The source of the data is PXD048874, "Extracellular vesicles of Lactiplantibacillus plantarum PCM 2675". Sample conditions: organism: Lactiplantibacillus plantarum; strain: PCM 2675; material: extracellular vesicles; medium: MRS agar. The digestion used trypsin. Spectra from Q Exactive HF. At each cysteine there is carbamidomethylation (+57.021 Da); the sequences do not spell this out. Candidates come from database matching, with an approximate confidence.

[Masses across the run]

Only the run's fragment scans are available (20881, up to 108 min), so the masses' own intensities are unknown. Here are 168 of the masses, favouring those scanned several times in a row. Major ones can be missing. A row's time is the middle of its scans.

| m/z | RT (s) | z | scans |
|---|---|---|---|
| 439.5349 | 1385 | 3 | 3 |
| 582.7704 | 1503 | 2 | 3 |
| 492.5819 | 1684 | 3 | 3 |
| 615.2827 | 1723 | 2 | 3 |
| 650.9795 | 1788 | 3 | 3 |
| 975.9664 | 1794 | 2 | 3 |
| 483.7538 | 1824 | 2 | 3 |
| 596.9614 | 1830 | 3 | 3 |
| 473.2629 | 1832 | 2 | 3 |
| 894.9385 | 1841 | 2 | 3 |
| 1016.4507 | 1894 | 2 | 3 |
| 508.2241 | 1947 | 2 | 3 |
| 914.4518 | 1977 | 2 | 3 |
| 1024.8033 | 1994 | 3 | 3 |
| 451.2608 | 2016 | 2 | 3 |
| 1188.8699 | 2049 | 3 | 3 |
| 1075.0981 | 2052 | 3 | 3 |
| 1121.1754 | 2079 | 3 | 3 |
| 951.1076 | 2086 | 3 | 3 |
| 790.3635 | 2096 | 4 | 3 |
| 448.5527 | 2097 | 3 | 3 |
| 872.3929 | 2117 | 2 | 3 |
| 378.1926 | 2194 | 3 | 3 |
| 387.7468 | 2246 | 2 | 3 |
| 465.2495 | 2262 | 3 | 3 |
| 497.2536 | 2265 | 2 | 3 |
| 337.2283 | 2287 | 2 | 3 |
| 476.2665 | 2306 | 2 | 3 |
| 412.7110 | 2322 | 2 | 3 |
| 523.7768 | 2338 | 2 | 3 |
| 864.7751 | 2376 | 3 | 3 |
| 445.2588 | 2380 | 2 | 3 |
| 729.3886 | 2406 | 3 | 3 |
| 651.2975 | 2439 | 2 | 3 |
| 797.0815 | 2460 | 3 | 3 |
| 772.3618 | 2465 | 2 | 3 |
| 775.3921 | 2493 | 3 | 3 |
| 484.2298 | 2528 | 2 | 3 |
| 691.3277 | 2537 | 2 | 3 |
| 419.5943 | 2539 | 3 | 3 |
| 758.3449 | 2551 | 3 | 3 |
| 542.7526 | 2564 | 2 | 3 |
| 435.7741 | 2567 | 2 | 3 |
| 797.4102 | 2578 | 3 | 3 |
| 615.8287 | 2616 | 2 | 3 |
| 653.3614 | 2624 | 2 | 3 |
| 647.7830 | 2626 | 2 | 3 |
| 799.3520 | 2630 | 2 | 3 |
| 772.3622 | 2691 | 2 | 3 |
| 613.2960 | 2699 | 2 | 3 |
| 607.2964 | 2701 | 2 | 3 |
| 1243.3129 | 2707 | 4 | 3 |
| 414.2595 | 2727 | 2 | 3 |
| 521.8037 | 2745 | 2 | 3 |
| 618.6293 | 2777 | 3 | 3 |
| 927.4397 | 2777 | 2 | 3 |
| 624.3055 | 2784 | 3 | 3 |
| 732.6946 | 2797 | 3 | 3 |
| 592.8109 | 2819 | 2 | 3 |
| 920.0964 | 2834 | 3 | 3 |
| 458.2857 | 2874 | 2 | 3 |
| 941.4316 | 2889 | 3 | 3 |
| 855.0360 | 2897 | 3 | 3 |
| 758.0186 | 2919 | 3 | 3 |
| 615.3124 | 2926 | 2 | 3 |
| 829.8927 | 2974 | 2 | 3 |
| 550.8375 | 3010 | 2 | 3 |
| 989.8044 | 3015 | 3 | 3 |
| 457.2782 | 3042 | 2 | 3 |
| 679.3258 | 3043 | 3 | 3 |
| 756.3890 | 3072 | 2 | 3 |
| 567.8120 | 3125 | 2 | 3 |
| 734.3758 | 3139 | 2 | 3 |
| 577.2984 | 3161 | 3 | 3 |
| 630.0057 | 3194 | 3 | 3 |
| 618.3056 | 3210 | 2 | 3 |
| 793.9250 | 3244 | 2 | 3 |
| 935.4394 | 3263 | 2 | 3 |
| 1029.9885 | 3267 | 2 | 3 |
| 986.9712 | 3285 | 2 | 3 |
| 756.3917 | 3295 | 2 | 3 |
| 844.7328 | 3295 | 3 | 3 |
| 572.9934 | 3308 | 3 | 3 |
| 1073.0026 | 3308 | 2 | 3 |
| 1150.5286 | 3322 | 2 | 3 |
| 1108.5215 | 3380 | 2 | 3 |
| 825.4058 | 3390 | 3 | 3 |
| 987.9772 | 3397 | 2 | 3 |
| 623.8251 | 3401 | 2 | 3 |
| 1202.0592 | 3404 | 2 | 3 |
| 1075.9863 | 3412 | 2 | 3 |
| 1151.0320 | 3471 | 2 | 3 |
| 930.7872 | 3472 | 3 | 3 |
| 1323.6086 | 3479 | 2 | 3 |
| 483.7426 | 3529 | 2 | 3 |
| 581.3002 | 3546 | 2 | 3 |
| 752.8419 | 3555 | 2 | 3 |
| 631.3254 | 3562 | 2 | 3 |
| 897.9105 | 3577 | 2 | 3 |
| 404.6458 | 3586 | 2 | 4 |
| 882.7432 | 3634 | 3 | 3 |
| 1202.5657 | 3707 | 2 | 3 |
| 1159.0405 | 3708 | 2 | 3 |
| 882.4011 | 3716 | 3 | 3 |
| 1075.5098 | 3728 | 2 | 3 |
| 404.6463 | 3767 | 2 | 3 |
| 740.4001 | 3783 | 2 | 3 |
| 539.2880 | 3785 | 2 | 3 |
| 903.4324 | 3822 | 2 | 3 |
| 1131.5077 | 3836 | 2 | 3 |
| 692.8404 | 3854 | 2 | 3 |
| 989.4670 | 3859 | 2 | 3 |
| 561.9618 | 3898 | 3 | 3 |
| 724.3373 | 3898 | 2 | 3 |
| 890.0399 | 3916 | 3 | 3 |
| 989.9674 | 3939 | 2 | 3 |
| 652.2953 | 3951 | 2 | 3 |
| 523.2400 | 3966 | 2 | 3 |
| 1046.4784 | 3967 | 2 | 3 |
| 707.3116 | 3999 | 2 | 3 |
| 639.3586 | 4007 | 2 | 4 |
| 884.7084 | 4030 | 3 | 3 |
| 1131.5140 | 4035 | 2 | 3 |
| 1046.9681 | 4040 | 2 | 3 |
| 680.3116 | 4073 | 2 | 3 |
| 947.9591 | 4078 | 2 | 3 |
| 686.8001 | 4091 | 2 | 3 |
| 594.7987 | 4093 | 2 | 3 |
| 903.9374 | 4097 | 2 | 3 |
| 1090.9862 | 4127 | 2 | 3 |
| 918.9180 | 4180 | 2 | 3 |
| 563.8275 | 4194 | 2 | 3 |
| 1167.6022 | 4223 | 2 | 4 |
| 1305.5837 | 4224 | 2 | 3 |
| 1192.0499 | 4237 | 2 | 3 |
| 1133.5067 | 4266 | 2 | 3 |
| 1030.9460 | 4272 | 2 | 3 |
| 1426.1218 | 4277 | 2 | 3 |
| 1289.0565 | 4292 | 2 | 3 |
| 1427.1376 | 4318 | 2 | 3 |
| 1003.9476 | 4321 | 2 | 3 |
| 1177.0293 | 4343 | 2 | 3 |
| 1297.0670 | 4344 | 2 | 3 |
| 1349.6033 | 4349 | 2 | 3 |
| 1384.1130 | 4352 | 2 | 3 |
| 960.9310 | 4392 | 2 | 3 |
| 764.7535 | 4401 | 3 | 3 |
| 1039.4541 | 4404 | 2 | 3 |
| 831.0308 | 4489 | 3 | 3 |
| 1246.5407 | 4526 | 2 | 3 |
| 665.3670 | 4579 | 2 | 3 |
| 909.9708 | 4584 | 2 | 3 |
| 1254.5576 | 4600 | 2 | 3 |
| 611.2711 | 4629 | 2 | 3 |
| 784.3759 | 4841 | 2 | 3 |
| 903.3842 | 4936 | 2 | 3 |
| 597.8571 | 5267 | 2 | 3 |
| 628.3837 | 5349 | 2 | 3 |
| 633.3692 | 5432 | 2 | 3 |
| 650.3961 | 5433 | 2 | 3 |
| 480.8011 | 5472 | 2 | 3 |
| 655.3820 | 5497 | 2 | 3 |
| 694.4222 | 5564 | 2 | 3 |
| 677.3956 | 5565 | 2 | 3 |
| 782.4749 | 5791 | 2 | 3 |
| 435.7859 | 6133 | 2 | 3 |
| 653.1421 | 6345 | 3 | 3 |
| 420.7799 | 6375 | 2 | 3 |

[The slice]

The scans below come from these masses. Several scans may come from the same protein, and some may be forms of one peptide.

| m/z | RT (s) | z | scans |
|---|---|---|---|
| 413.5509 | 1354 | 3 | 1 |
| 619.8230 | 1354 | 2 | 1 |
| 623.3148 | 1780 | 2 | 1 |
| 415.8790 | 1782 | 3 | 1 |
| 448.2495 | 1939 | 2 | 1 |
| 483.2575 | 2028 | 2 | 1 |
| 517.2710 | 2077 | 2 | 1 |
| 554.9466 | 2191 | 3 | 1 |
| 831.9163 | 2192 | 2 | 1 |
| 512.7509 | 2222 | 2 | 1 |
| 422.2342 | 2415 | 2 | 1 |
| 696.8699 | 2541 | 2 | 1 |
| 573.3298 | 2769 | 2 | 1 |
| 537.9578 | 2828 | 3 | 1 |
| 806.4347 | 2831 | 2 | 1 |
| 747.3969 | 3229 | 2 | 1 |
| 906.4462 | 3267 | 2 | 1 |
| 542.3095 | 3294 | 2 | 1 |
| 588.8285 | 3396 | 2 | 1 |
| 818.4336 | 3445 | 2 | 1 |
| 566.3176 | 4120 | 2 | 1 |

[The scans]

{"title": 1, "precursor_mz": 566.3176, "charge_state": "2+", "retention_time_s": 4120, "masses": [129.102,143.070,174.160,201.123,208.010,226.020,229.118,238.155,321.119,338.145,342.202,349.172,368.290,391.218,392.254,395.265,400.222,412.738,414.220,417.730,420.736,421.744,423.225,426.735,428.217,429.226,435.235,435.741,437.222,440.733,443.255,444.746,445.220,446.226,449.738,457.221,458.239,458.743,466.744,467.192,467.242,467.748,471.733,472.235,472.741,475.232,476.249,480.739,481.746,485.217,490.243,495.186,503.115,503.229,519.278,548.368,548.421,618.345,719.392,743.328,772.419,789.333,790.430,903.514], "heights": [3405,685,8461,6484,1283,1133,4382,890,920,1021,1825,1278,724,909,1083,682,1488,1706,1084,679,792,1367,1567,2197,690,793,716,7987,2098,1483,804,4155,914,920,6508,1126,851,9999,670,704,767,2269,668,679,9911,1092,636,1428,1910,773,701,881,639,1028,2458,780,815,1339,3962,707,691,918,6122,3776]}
Assigned peaks:
129.102  y1-H2O
201.123  a2
229.118  b2
342.202  b3
349.172  y3
443.255  y9-H2O 2+
519.278  y5
618.345  y6
719.392  y7
772.419  y8-H2O
790.430  y8
903.514  y9
Match: DLLATVGLSDK
Chance of being right: 99%
Other possibilities: n/a

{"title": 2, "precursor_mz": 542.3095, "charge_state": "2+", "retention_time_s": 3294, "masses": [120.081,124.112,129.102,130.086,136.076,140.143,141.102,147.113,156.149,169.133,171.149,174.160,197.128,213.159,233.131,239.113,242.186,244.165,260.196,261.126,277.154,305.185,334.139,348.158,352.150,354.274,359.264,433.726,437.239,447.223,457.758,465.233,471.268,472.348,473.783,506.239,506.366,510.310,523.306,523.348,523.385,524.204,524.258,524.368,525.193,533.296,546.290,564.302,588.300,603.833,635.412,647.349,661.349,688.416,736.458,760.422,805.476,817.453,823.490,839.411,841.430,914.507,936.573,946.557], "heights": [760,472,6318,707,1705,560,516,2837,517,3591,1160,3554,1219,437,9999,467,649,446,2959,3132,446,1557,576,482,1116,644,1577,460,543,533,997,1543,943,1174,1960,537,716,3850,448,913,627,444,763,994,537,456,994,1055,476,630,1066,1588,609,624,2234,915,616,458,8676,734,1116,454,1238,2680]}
Assigned peaks:
129.102  y1-H2O
130.086  y1-NH3
136.076  imm(Y)
147.113  y1
197.128  b2-CH4SO
213.159  int(LV)
233.131  a2
242.186  y2-H2O
260.196  y2
261.126  b2
277.154  int(YL)
334.139  int(STY-H2O)
348.158  b3
352.150  int(STY)
359.264  y3
465.233  int(LSTY)
472.348  y4
510.310  parent-CH4SO 2+
635.412  y5
661.349  b6-CH4SO
736.458  y6
760.422  b7-CH4SO
805.476  y7-H2O
823.490  y7
936.573  y8
Match: M(ox)LSTYLVLK
Chance of being right: 99%
Other possibilities: n/a

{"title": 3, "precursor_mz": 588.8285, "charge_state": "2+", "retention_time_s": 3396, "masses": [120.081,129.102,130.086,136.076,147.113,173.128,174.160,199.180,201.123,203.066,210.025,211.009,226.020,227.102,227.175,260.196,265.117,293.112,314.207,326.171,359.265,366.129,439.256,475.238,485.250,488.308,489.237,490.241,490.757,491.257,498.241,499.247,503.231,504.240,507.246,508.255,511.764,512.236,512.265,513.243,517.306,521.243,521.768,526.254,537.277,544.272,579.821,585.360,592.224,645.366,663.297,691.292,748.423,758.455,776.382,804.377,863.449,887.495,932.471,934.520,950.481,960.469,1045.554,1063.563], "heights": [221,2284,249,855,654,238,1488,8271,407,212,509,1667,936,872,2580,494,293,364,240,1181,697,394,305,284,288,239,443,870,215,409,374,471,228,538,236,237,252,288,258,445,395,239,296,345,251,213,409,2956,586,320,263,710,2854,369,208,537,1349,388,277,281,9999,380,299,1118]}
Assigned peaks:
129.102  y1-H2O
130.086  y1-NH3
136.076  imm(Y)
147.113  y1
173.128  int(LS-CO)
199.180  a2
201.123  int(LS)
203.066  int(SD)
227.102  int(PE)
227.175  b2
260.196  y2
314.207  b3
326.171  int(PEV)
359.265  y3
366.129  int(SDY)
439.256  int(PEVL)
488.308  y4
489.237  int(YPEV)
579.821  parent-H2O 2+
585.360  y5
748.423  y6
863.449  y7
932.471  y8-H2O
950.481  y8
1045.554  y9-H2O
1063.563  y9
Match: LLSDYPEVLK
Chance of being right: 99%
Other possibilities: n/a

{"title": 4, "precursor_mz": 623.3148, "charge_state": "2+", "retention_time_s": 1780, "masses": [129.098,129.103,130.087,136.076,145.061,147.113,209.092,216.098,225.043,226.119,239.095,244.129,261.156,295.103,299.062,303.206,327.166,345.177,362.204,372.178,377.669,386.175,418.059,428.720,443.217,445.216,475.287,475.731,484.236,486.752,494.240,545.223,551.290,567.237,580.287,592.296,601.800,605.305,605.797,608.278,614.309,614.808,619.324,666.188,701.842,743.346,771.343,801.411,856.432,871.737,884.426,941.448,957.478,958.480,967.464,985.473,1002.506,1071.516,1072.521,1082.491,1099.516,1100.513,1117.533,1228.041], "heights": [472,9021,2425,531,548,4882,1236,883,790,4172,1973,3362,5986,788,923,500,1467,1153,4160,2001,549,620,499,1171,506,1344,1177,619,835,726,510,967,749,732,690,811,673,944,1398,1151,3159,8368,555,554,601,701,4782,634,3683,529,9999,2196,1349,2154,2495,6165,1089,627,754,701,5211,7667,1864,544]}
Assigned peaks:
129.103  y1-H2O
130.087  y1-NH3
136.076  imm(Y)
145.061  b2
147.113  y1
216.098  int(TN)
244.129  y2-NH3
261.156  y2
345.177  y3-NH3
362.204  y3
386.175  b7 2+
445.216  b5
475.287  y4
484.236  b9-H2O 2+
551.290  y9 2+
580.287  a6
608.278  b6
614.309  parent-H2O 2+
614.808  parent-NH3 2+
743.346  a7
771.343  b7
801.411  y6
856.432  a8
884.426  b8
957.478  a9
967.464  b9-H2O
985.473  b9
1071.516  a10
1072.521  a10 13C
1082.491  b10-NH3
1099.516  b10
Match: SGGSRYYLTNK
Chance of being right: 99%
Other possibilities: n/a

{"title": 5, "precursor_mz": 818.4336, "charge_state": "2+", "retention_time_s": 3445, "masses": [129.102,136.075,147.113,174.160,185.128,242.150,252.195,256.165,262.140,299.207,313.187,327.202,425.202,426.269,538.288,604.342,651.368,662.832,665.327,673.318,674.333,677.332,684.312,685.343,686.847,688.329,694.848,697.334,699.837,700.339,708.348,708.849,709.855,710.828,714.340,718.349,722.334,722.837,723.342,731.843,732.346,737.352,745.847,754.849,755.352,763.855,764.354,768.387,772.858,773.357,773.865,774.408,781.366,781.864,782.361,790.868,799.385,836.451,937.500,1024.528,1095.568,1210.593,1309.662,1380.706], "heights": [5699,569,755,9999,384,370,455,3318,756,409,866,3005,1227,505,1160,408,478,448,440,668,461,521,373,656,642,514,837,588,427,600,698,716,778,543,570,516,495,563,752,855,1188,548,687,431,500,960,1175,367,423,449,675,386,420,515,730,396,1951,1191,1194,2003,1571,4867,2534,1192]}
Assigned peaks:
129.102  y1-H2O
136.075  imm(Y)
147.113  y1
256.165  b3
262.140  y2
299.207  a4
327.202  b4
425.202  y3
426.269  b5
538.288  y4
651.368  y5
774.408  y15-NH3 2+
836.451  y7
937.500  y8
1024.528  y9
1095.568  y10
1210.593  y11
1309.662  y12
1380.706  y13
Match: AAIAVDASTGQILYDK
Chance of being right: 99%
Other possibilities: n/a

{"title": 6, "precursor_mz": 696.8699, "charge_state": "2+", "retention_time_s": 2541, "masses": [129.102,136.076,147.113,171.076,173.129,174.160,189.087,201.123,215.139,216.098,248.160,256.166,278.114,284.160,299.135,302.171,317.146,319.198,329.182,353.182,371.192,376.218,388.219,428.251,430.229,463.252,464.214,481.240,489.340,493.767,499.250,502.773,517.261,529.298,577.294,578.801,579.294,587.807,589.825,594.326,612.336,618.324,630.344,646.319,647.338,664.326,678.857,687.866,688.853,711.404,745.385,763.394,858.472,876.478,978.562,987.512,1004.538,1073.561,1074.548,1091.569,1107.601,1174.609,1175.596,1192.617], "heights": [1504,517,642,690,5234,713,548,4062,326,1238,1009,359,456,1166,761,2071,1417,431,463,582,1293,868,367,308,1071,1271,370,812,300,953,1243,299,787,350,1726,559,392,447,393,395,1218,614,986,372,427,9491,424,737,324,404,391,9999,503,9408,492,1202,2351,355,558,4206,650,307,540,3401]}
Assigned peaks:
129.102  y1-H2O
147.113  y1
171.076  int(TS-H2O)
173.129  a2
189.087  int(TS)
201.123  b2
215.139  int(LT)
216.098  int(SQ)
248.160  y2
284.160  b3-H2O
299.135  int(TSQ-H2O)
302.171  b3
317.146  int(TSQ)
319.198  y3
329.182  int(SQL)
371.192  b4-H2O
376.218  y4
428.251  int(SQLV)
430.229  y9-NH3 2+
463.252  y5
493.767  y10-H2O 2+
499.250  b5-H2O
502.773  y10 2+
517.261  b5
577.294  y6
587.807  y12-H2O 2+
612.336  b6-H2O
630.344  b6
646.319  y7-H2O
664.326  y7
687.866  parent-H2O 2+
711.404  b7-H2O
745.385  y8-H2O
763.394  y8
858.472  y9-H2O
876.478  y9
987.512  y10-NH3
1004.538  y10
1073.561  y11-H2O
1074.548  b11
1091.569  y11
1174.609  y12-H2O
1175.596  y12-NH3
1192.617  y12
Match: SLTSQLVSNSGATK
Chance of being right: 99%
Other possibilities: n/a

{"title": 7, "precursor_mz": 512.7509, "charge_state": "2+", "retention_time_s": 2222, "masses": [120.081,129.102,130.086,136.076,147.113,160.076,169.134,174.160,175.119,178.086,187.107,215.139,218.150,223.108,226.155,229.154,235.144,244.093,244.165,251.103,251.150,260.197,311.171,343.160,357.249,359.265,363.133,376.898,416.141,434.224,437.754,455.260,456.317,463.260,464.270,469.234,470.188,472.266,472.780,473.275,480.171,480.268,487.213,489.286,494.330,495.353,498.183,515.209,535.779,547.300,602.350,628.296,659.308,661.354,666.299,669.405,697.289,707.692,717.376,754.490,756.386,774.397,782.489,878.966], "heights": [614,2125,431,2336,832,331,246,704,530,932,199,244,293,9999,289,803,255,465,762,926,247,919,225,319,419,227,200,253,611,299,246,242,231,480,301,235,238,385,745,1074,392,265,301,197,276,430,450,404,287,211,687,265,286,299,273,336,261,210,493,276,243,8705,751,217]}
Assigned peaks:
129.102  y1-H2O
130.086  y1-NH3
136.076  imm(Y)
147.113  y1
223.108  a2
244.093  int(NE)
251.103  b2
260.197  y2
343.160  int(NEV)
359.265  y3
416.141  int(GDNE)
469.234  y8 2+
602.350  y5
717.376  y6
756.386  y7-H2O
774.397  y7
Match: SYGDNEVLK
Chance of being right: 99%
Other possibilities: n/a

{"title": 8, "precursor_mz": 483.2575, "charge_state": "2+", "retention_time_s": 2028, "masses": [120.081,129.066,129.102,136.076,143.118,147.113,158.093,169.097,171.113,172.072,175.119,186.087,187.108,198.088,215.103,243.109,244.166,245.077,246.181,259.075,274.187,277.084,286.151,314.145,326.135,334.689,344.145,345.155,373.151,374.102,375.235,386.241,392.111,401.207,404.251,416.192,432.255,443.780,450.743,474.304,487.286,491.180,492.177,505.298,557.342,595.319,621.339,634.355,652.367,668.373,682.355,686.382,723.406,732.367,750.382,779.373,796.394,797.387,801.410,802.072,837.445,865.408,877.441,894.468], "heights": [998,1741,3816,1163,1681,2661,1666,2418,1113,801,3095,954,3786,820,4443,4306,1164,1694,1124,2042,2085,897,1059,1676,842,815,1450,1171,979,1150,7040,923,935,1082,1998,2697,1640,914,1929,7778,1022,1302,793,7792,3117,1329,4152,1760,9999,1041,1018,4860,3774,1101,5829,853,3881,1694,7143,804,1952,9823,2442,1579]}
Assigned peaks:
120.081  imm(F)
129.066  b2
129.102  y1-H2O
147.113  y1
243.109  b3
246.181  y2
286.151  a4
314.145  b4
386.241  y4-H2O
404.251  y4
487.286  y5-H2O
505.298  y5
634.355  y6-H2O
652.367  y6
723.406  y7
837.445  y8
877.441  y9-NH3
894.468  y9
Match: AGNAFTGTVK
Chance of being right: 99%
Other possibilities: n/a
Probable second peptide in the scan: VDEM(ox)VTVR, 2+, precursor 482.74. Ions: y1 175.119, b2 215.103, y2 274.187, b3 344.145, y3 375.235, y4 474.304, b4 491.180, y5 621.339, y6 750.382, y7 865.408

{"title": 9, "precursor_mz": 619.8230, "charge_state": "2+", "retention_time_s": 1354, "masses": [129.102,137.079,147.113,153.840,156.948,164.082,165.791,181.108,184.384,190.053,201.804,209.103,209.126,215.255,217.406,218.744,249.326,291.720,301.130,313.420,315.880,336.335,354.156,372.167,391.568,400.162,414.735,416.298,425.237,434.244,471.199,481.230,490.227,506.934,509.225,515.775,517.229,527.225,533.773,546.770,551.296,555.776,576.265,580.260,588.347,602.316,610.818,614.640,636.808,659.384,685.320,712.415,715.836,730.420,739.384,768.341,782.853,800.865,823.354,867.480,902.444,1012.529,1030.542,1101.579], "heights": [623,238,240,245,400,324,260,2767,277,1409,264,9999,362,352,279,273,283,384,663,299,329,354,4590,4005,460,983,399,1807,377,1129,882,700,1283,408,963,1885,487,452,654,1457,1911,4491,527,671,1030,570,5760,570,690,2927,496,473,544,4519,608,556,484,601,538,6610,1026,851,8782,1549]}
Assigned peaks:
129.102  y1-H2O
147.113  y1
181.108  a2
209.103  b2
301.130  int(YH)
354.156  b3-H2O
372.167  b3
416.298  y3
425.237  y8-H2O 2+
434.244  y8 2+
481.230  a4
490.227  b9 2+
509.225  b4
515.775  y9 2+
546.770  b10 2+
551.296  y10 2+
580.260  b5
588.347  y5
610.818  parent-H2O 2+
659.384  y6
712.415  y7-H2O
730.420  y7
823.354  b8
867.480  y8
1012.529  y9-H2O
1030.542  y9
1101.579  y10
Match: HAYHAAGDRIK
Chance of being right: 99%
Other possibilities: n/a

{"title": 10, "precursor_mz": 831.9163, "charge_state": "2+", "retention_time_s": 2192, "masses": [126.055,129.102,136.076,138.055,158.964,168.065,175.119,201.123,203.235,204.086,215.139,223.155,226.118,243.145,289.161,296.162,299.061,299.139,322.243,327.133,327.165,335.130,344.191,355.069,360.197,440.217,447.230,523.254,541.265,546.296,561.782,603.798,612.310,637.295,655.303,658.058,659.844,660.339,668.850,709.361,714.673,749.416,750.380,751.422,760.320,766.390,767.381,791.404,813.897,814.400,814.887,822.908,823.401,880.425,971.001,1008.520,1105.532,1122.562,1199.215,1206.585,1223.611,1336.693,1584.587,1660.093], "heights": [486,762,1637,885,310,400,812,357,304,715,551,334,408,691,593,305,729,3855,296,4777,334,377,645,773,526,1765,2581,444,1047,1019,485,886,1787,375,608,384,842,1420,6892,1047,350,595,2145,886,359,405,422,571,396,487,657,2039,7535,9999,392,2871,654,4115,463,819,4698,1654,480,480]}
Assigned peaks:
136.076  imm(Y)
175.119  y1
215.139  int(LT)
243.145  int(NK)
289.161  y2
299.139  a2
327.133  b2
344.191  int(TNK)
360.197  y3
440.217  b3
447.230  y4
523.254  b4-H2O
541.265  b4
546.296  y5
561.782  y10 2+
603.798  y11-NH3 2+
612.310  y11 2+
637.295  b5-H2O
655.303  b5
659.844  y12-H2O 2+
660.339  y12-NH3 2+
668.850  y12 2+
709.361  y6
750.380  y13 2+
822.908  parent-H2O 2+
823.401  y7
880.425  y8
1008.520  y9
1105.532  y10-NH3
1122.562  y10
1206.585  y11-NH3
1223.611  y11
1336.693  y12
Match: YYLTNKGNYVSANR
Chance of being right: 99%
Other possibilities: n/a

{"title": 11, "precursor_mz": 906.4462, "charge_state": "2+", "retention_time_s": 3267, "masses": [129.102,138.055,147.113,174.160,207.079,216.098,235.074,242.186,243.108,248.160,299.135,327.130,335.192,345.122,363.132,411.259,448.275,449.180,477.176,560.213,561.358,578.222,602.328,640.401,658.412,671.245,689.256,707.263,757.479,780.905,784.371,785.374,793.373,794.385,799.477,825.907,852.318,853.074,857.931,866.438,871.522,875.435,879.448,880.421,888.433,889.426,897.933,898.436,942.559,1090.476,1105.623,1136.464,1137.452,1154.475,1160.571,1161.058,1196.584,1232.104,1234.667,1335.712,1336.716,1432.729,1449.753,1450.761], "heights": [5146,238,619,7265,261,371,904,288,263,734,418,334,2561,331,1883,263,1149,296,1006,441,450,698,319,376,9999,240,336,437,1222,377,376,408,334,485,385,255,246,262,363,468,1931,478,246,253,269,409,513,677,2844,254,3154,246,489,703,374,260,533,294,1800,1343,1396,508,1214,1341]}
Assigned peaks:
129.102  y1-H2O
147.113  y1
207.079  a2
216.098  int(SQ)
235.074  b2
243.108  int(QN)
248.160  y2
299.135  b3-CH4SO
335.192  y3
345.122  b3-H2O
363.132  b3
411.259  int(PLLS)
448.275  y4
449.180  a4
477.176  b4
560.213  b5-H2O
561.358  y5
578.222  b5
640.401  y6-H2O
658.412  y6
689.256  b6-H2O
707.263  b6
757.479  y7
852.318  b7-H2O
871.522  y8
897.933  parent-NH3 2+
898.436  parent-NH3 2+ 13C
942.559  y9
1090.476  b10-CH4SO
1105.623  y10
1136.464  b10-H2O
1137.452  b10-NH3
1154.475  b10
1234.667  y11
1335.712  y12
1336.716  y12 13C
1432.729  y13-NH3
1449.753  y13
1450.761  y13 13C
Match: M(ox)SQNTEYANVPLLSTK
Chance of being right: 99%
Other possibilities: n/a

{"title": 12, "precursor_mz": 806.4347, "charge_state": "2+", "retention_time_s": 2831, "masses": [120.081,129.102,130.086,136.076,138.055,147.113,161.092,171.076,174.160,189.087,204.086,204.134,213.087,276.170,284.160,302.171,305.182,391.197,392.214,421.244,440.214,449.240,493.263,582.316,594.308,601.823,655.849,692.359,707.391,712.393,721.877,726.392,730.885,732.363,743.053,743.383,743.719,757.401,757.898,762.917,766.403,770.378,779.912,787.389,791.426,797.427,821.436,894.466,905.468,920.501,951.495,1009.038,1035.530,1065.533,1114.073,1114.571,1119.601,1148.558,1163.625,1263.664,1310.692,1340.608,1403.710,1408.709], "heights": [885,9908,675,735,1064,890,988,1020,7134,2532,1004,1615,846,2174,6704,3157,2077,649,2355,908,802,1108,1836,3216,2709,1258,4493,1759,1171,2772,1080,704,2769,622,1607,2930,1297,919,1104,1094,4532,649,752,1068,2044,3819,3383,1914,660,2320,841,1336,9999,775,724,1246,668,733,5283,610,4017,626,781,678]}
Assigned peaks:
120.081  imm(F)
129.102  y1-H2O
130.086  y1-NH3
147.113  y1
161.092  a2
171.076  b2-H2O
189.087  b2
204.134  y2
276.170  int(FK)
284.160  b3-H2O
302.171  b3
305.182  y3
391.197  int(FKD)
392.214  y4
421.244  a4
449.240  b4
493.263  y5
582.316  y11 2+
594.308  y6
601.823  b11-H2O 2+
655.849  y12 2+
692.359  b6
707.391  y7
712.393  y13 2+
762.917  y14 2+
791.426  b7
797.427  parent-H2O 2+
821.436  y8
905.468  b8
920.501  y9
1035.530  y10
1119.601  b10
1163.625  y11
1310.692  y12
Match: STLFKDVNLTTSTGK
Chance of being right: 99%
Other possibilities: n/a

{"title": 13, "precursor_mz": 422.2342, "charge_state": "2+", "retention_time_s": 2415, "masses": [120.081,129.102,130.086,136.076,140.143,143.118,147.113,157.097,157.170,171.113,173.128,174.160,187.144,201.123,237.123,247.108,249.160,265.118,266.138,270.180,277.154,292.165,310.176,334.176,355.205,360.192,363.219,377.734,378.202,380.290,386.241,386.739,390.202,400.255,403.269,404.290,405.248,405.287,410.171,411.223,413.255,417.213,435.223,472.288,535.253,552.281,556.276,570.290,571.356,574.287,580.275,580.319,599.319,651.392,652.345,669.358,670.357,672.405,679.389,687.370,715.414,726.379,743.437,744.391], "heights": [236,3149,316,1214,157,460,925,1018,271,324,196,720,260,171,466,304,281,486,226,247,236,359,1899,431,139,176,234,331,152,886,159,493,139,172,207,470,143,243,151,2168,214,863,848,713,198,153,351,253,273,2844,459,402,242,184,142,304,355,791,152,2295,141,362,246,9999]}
Assigned peaks:
129.102  a2
130.086  y1-NH3
136.076  imm(Y)
143.118  int(GL-CO)
147.113  y1
157.097  b2
171.113  int(GL)
237.123  int(YT-CO)
247.108  int(YT-H2O)
249.160  int(LY-CO)
265.118  int(YT)
270.180  b3
277.154  int(LY)
292.165  y2-H2O
310.176  y2
334.176  int(GLY)
360.192  int(LYT-H2O)
378.202  int(LYT)
411.223  y3
435.223  int(GLYT)
556.276  y4-H2O
574.287  y4
669.358  y5-H2O
687.370  y5
726.379  y6-H2O
744.391  y6
Match: VGLYTYK
Chance of being right: 99%
Other possibilities: n/a

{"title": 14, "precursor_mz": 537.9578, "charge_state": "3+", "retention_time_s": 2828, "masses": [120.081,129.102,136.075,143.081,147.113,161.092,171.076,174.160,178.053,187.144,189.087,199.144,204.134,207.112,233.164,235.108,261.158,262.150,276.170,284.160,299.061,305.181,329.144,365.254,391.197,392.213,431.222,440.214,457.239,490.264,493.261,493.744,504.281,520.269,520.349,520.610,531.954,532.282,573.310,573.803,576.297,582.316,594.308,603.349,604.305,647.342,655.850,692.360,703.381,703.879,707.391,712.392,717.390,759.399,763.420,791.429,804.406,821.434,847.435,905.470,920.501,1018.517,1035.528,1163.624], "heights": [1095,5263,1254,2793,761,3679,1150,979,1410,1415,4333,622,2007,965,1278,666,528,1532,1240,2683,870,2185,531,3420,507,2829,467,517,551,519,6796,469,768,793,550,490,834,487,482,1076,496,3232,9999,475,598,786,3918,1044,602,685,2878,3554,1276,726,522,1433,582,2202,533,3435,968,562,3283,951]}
Same neutral mass as scan 12, in a different charge state and at about the same time. The peaks in common include that scan's y7, y8, y9, y10, y11, y11 2+, y12 2+ and y13 2+.
Assigned peaks:
120.081  imm(F)
129.102  y1-H2O
147.113  y1
161.092  a2
171.076  b2-H2O
189.087  b2
204.134  y2
233.164  int(LF-CO)
261.158  int(LF)
276.170  int(FK)
284.160  b3-H2O
305.181  y3
329.144  int(DVN)
391.197  int(FKD)
392.213  y4
457.239  int(KDVN)
490.264  int(FKDV)
493.261  y5
504.281  int(LFKD)
531.954  parent-H2O 3+
532.282  parent-NH3 3+
573.310  y11-H2O 2+
573.803  y11-NH3 2+
576.297  y6-H2O
582.316  y11 2+
594.308  y6
647.342  y12-NH3 2+
655.850  y12 2+
692.360  b6
703.381  y13-H2O 2+
703.879  y13-NH3 2+
707.391  y7
712.392  y13 2+
791.429  b7
804.406  y8-NH3
821.434  y8
905.470  b8
920.501  y9
1035.528  y10
1163.624  y11
Match: STLFKDVNLTTSTGK
Chance of being right: 99%
Other possibilities: n/a

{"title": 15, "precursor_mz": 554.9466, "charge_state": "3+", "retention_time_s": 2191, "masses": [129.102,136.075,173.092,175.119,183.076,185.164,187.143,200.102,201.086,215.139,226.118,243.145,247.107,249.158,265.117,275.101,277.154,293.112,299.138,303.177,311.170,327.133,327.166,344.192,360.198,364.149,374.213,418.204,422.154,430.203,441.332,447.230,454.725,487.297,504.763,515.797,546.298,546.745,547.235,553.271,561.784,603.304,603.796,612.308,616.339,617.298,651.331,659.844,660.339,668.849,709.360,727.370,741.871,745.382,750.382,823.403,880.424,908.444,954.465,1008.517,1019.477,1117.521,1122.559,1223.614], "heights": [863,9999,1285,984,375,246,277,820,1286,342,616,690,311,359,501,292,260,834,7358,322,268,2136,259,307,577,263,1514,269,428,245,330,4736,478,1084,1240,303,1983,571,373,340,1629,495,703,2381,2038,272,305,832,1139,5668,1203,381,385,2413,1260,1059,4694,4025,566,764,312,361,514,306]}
Same neutral mass as scan 10, in a different charge state and at about the same time. Shared peaks include that scan's y8, y9, y10, y10 2+, y11, y11 2+, y12 2+ and y13 2+.
Assigned peaks:
136.075  imm(Y)
175.119  y1
187.143  int(LT-CO)
215.139  int(LT)
243.145  int(NK)
249.158  int(YL-CO)
277.154  int(YL)
299.138  a2
327.133  b2
344.192  int(TNK)
360.198  y3
430.203  y4-NH3
447.230  y4
504.763  y9 2+
546.298  y5
553.271  y10-NH3 2+
561.784  y10 2+
603.304  y11-H2O 2+
603.796  y11-NH3 2+
612.308  y11 2+
659.844  y12-H2O 2+
660.339  y12-NH3 2+
668.849  y12 2+
709.360  y6
741.871  y13-NH3 2+
750.382  y13 2+
823.403  y7
880.424  y8
954.465  b8
1008.517  y9
1117.521  b9
1122.559  y10
1223.614  y11
Match: YYLTNKGNYVSANR
Chance of being right: 99%
Other possibilities: n/a

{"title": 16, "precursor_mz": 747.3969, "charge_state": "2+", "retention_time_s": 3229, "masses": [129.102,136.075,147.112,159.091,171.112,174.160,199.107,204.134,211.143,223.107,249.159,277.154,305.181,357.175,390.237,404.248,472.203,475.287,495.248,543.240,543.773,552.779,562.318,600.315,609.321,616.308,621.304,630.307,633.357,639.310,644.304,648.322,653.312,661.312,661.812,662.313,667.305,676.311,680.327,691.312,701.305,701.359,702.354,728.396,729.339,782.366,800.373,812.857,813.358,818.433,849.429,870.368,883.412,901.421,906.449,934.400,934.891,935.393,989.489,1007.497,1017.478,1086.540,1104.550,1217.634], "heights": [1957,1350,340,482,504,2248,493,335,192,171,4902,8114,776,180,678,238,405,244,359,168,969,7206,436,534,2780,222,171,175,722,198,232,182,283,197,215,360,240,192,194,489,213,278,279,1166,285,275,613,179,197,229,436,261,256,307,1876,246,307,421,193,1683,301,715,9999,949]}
Assigned peaks:
129.102  y1-H2O
136.075  imm(Y)
147.112  y1
171.112  int(AV)
199.107  int(PT)
204.134  y2
211.143  int(LP)
249.159  a2
277.154  b2
305.181  y3
357.175  int(PTGT)
390.237  b3
404.248  y4
472.203  int(PTGTD)
475.287  y5
495.248  y11-H2O 2+
543.240  int(PTGTDA)
543.773  y12-H2O 2+
552.779  y12 2+
562.318  y6
600.315  y13-H2O 2+
609.321  y13 2+
633.357  y7
728.396  b7-H2O
849.429  y9
906.449  y10
989.489  y11-H2O
1007.497  y11
1086.540  y12-H2O
1104.550  y12
1217.634  y13
Match: IYLPTGTDASAVTGK
Chance of being right: 99%
Other possibilities: n/a

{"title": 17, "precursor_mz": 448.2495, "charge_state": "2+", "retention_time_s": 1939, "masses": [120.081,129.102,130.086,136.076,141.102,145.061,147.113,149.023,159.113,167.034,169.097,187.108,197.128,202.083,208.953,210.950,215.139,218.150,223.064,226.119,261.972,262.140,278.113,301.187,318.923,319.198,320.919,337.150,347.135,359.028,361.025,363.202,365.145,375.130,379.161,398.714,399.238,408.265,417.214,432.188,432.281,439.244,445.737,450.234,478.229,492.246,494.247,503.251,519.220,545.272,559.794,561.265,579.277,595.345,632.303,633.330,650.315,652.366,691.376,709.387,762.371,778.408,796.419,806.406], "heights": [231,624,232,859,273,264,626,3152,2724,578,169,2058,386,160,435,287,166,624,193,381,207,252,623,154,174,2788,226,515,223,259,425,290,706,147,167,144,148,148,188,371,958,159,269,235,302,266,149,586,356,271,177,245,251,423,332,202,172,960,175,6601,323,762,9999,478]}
Assigned peaks:
129.102  y1-H2O
130.086  y1-NH3
136.076  imm(Y)
145.061  int(SG)
147.113  y1
159.113  a2
169.097  b2-H2O
187.108  b2
197.128  int(IT-H2O)
202.083  int(SGG)
215.139  int(IT)
218.150  y2
226.119  b3-H2O
278.113  int(GGY)
301.187  y3-H2O
319.198  y3
365.145  int(SGGY)
398.714  y8 2+
432.281  y4
439.244  parent-H2O 2+
595.345  y5
652.366  y6
691.376  y7-H2O
709.387  y7
778.408  y8-H2O
796.419  y8
Match: VSGGYITAK
Chance of being right: 99%
Other possibilities: n/a

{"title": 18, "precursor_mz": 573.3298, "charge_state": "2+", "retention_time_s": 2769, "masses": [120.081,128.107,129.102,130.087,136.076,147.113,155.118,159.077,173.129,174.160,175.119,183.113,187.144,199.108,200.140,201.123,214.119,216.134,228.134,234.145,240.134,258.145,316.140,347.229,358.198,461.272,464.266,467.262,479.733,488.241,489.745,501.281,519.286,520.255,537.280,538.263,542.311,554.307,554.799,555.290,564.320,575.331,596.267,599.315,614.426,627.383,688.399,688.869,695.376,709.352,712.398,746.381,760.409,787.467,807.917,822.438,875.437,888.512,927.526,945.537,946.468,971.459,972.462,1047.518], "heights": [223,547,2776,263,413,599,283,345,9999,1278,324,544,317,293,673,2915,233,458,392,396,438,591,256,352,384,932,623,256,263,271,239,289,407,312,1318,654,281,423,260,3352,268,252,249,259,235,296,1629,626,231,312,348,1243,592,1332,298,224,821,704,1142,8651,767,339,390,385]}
Assigned peaks:
129.102  y1-H2O
130.087  y1-NH3
147.113  y1
159.077  int(GT)
173.129  a2
183.113  b2-H2O
200.140  int(NL-CO)
201.123  b2
214.119  int(VN)
216.134  y2-H2O
228.134  int(NL)
234.145  y2
240.134  b3-H2O
258.145  b3
347.229  y3
461.272  y4
464.266  y9-H2O 2+
564.320  parent-H2O 2+
688.399  y6
787.467  y7
888.512  y8
927.526  y9-H2O
945.537  y9
Match: TVGTVNLNLSK
Chance of being right: 99%
Other possibilities: n/a

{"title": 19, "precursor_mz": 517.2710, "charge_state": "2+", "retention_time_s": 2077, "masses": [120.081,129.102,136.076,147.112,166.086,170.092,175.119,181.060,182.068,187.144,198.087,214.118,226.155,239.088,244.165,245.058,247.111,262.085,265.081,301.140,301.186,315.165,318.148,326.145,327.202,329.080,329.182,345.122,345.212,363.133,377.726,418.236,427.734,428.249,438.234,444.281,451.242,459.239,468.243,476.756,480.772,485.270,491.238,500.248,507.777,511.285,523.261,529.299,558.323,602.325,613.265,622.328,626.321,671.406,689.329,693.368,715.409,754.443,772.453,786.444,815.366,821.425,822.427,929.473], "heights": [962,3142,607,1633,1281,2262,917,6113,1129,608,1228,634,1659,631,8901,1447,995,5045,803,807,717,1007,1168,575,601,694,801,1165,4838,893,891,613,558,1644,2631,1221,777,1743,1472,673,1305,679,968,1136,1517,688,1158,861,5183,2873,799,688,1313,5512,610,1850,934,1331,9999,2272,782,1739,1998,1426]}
Assigned peaks:
129.102  y1-H2O
147.112  y1
198.087  b2-CH4SO
214.118  int(NV)
226.155  y2-H2O
244.165  y2
245.058  b2-NH3
262.085  b2
315.165  int(NVT)
327.202  y3-H2O
329.182  int(TIN)
345.122  b3-H2O
345.212  y3
363.133  b3
377.726  y7-H2O 2+
428.249  int(TINV)
444.281  y4
451.242  y8-H2O 2+
485.270  parent-CH4SO 2+
558.323  y5
671.406  y6
689.329  b6
754.443  y7-H2O
772.453  y7
Match: NM(ox)TINVTPK
Chance of being right: 99%
Other possibilities: n/a
Probable second peptide in the scan: TAKPNNVQAVNFSR, 3+, precursor 515.94. Ions: y1 175.119, b3 301.186, y4 523.261, y5 622.328, b6 626.321, y6 693.368, y7 821.425

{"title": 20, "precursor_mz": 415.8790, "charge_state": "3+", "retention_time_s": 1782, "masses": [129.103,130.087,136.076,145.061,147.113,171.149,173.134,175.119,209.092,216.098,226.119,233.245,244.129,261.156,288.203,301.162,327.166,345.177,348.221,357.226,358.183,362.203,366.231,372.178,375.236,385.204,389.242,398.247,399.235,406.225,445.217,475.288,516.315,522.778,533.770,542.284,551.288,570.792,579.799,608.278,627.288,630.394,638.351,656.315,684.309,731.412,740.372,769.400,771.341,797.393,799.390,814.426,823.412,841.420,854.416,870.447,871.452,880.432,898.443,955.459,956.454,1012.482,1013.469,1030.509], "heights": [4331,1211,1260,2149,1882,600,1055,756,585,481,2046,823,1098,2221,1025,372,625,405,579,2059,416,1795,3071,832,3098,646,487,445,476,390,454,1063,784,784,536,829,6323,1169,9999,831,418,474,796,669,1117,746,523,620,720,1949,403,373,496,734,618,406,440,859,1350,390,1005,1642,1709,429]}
The same neutral mass as scan 4, in a different charge state and at about the same time. The peaks in common include scan 4's b5, b6, b7, y1, y2, y3, y4 and y9 2+.
Assigned peaks:
129.103  y1-H2O
130.087  y1-NH3
136.076  imm(Y)
145.061  b2
147.113  y1
216.098  int(TN)
244.129  y2-NH3
261.156  y2
301.162  int(GSR)
345.177  y3-NH3
358.183  int(GGSR)
362.203  y3
445.217  b5
475.288  y4
522.778  y8 2+
542.284  y9-H2O 2+
551.288  y9 2+
570.792  y10-H2O 2+
579.799  y10 2+
608.278  b6
638.351  y5
771.341  b7
Match: SGGSRYYLTNK
Chance of being right: 99%
Other possibilities: n/a

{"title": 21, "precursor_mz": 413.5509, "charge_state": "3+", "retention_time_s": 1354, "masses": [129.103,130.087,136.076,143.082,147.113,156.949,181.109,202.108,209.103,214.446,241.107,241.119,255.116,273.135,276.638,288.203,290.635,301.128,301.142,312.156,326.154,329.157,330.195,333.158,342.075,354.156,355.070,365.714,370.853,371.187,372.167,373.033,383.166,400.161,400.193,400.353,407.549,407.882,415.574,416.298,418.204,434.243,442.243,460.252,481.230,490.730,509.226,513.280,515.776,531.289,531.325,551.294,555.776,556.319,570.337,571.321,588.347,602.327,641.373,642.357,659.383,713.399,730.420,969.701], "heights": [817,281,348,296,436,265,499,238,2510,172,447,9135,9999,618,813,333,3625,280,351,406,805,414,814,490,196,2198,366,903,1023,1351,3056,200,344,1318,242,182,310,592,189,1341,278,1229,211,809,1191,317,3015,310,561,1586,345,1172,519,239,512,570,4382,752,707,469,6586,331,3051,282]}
Same neutral mass as scan 9, in a different charge state and at about the same time. Recurring here: scan 9's y1, y3, y5, y6, y7, y8 2+, y9 2+ and y10 2+.
Assigned peaks:
129.103  y1-H2O
130.087  y1-NH3
136.076  imm(Y)
143.082  int(AA)
147.113  y1
181.109  a2
209.103  b2
255.116  b4 2+
273.135  int(YH-CO)
290.635  b5 2+
301.128  int(YH)
326.154  b6 2+
329.157  int(GDR)
330.195  y6 2+
354.156  b3-H2O
365.714  y7 2+
372.167  b3
400.193  int(AGDR)
407.549  parent-H2O 3+
416.298  y3
434.243  y8 2+
442.243  int(GDRI)
481.230  a4
509.226  b4
515.776  y9 2+
531.325  y4
551.294  y10 2+
570.337  y5-H2O
571.321  y5-NH3
588.347  y5
641.373  y6-H2O
642.357  y6-NH3
659.383  y6
713.399  y7-NH3
730.420  y7
Match: HAYHAAGDRIK
Chance of being right: 99%
Other possibilities: n/a

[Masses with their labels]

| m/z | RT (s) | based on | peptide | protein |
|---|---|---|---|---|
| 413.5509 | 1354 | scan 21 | HAYHAAGDRIK | Phage lysin glycosyl hydrolase family 25 (A0AAP1EH18) |
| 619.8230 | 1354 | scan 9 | HAYHAAGDRIK | Phage lysin glycosyl hydrolase family 25 (A0AAP1EH18) |
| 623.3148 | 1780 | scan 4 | SGGSRYYLTNK | Phage lysin glycosyl hydrolase family 25 (A0AAP1EH18) |
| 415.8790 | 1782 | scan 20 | SGGSRYYLTNK | Phage lysin glycosyl hydrolase family 25 (A0AAP1EH18) |
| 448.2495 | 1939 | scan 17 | VSGGYITAK | Phage lysin glycosyl hydrolase family 25 (A0AAP1EH18) |
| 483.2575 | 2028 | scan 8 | AGNAFTGTVK | serine-type D-Ala-D-Ala carboxypeptidase (A0A0M4RSV1) |
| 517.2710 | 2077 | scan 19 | NM(ox)TINVTPK | serine-type D-Ala-D-Ala carboxypeptidase (A0A0M4RSV1) |
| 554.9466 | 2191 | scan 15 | YYLTNKGNYVSANR | Phage lysin glycosyl hydrolase family 25 (A0AAP1EH18) |
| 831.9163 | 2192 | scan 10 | YYLTNKGNYVSANR | Phage lysin glycosyl hydrolase family 25 (A0AAP1EH18) |
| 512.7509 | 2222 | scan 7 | SYGDNEVLK | Amino acid ABC transporter ATP-binding protein (A0A2I0Z5T0) |
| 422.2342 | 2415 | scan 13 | VGLYTYK | Phage lysin glycosyl hydrolase family 25 (A0AAP1EH18) |
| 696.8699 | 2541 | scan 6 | SLTSQLVSNSGATK | serine-type D-Ala-D-Ala carboxypeptidase (A0A0M4RSV1) |
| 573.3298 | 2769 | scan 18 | TVGTVNLNLSK | serine-type D-Ala-D-Ala carboxypeptidase (A0A0M4RSV1) |
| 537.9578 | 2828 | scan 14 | STLFKDVNLTTSTGK | Phage lysin glycosyl hydrolase family 25 (A0AAP1EH18) |
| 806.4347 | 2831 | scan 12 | STLFKDVNLTTSTGK | Phage lysin glycosyl hydrolase family 25 (A0AAP1EH18) |
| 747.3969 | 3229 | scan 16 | IYLPTGTDASAVTGK | serine-type D-Ala-D-Ala carboxypeptidase (A0A0M4RSV1) |
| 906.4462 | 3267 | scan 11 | M(ox)SQNTEYANVPLLSTK | serine-type D-Ala-D-Ala carboxypeptidase (A0A0M4RSV1) |
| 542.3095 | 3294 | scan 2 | M(ox)LSTYLVLK | serine-type D-Ala-D-Ala carboxypeptidase (A0A0M4RSV1) |
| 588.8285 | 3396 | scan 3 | LLSDYPEVLK | serine-type D-Ala-D-Ala carboxypeptidase (A0A0M4RSV1) |
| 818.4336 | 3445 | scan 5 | AAIAVDASTGQILYDK | serine-type D-Ala-D-Ala carboxypeptidase (A0A0M4RSV1) |
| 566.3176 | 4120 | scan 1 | DLLATVGLSDK | Amino acid ABC transporter ATP-binding protein (A0A2I0Z5T0) |

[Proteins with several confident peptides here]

- Scans 1 and 7: 2 peptides of Amino acid ABC transporter ATP-binding protein (D6U17_10805, A0A2I0Z5T0, Lactiplantibacillus pentosus). These scans cover residues 12-20 and 121-131 of its 244 residues.
- Scans 2, 3, 5, 6, 8, 11, 16, 18 and 19: 9 peptides of serine-type D-Ala-D-Ala carboxypeptidase (JH395_02275, A0A0M4RSV1, Lactiplantibacillus plantarum). These scans cover residues 46-61, 75-83, 105-120, 212-221, 270-279, 342-370, 392-402 and 415-423 of its 444 residues.
- Scans 4, 9, 10, 12, 13, 14, 15, 17, 20 and 21: 6 peptides of Phage lysin glycosyl hydrolase family 25 (NAB2_0996, A0AAP1EH18, Lactiplantibacillus plantarum). These scans cover residues 322-336, 359-367, 389-395, 405-415 and 423-441 of its 447 residues.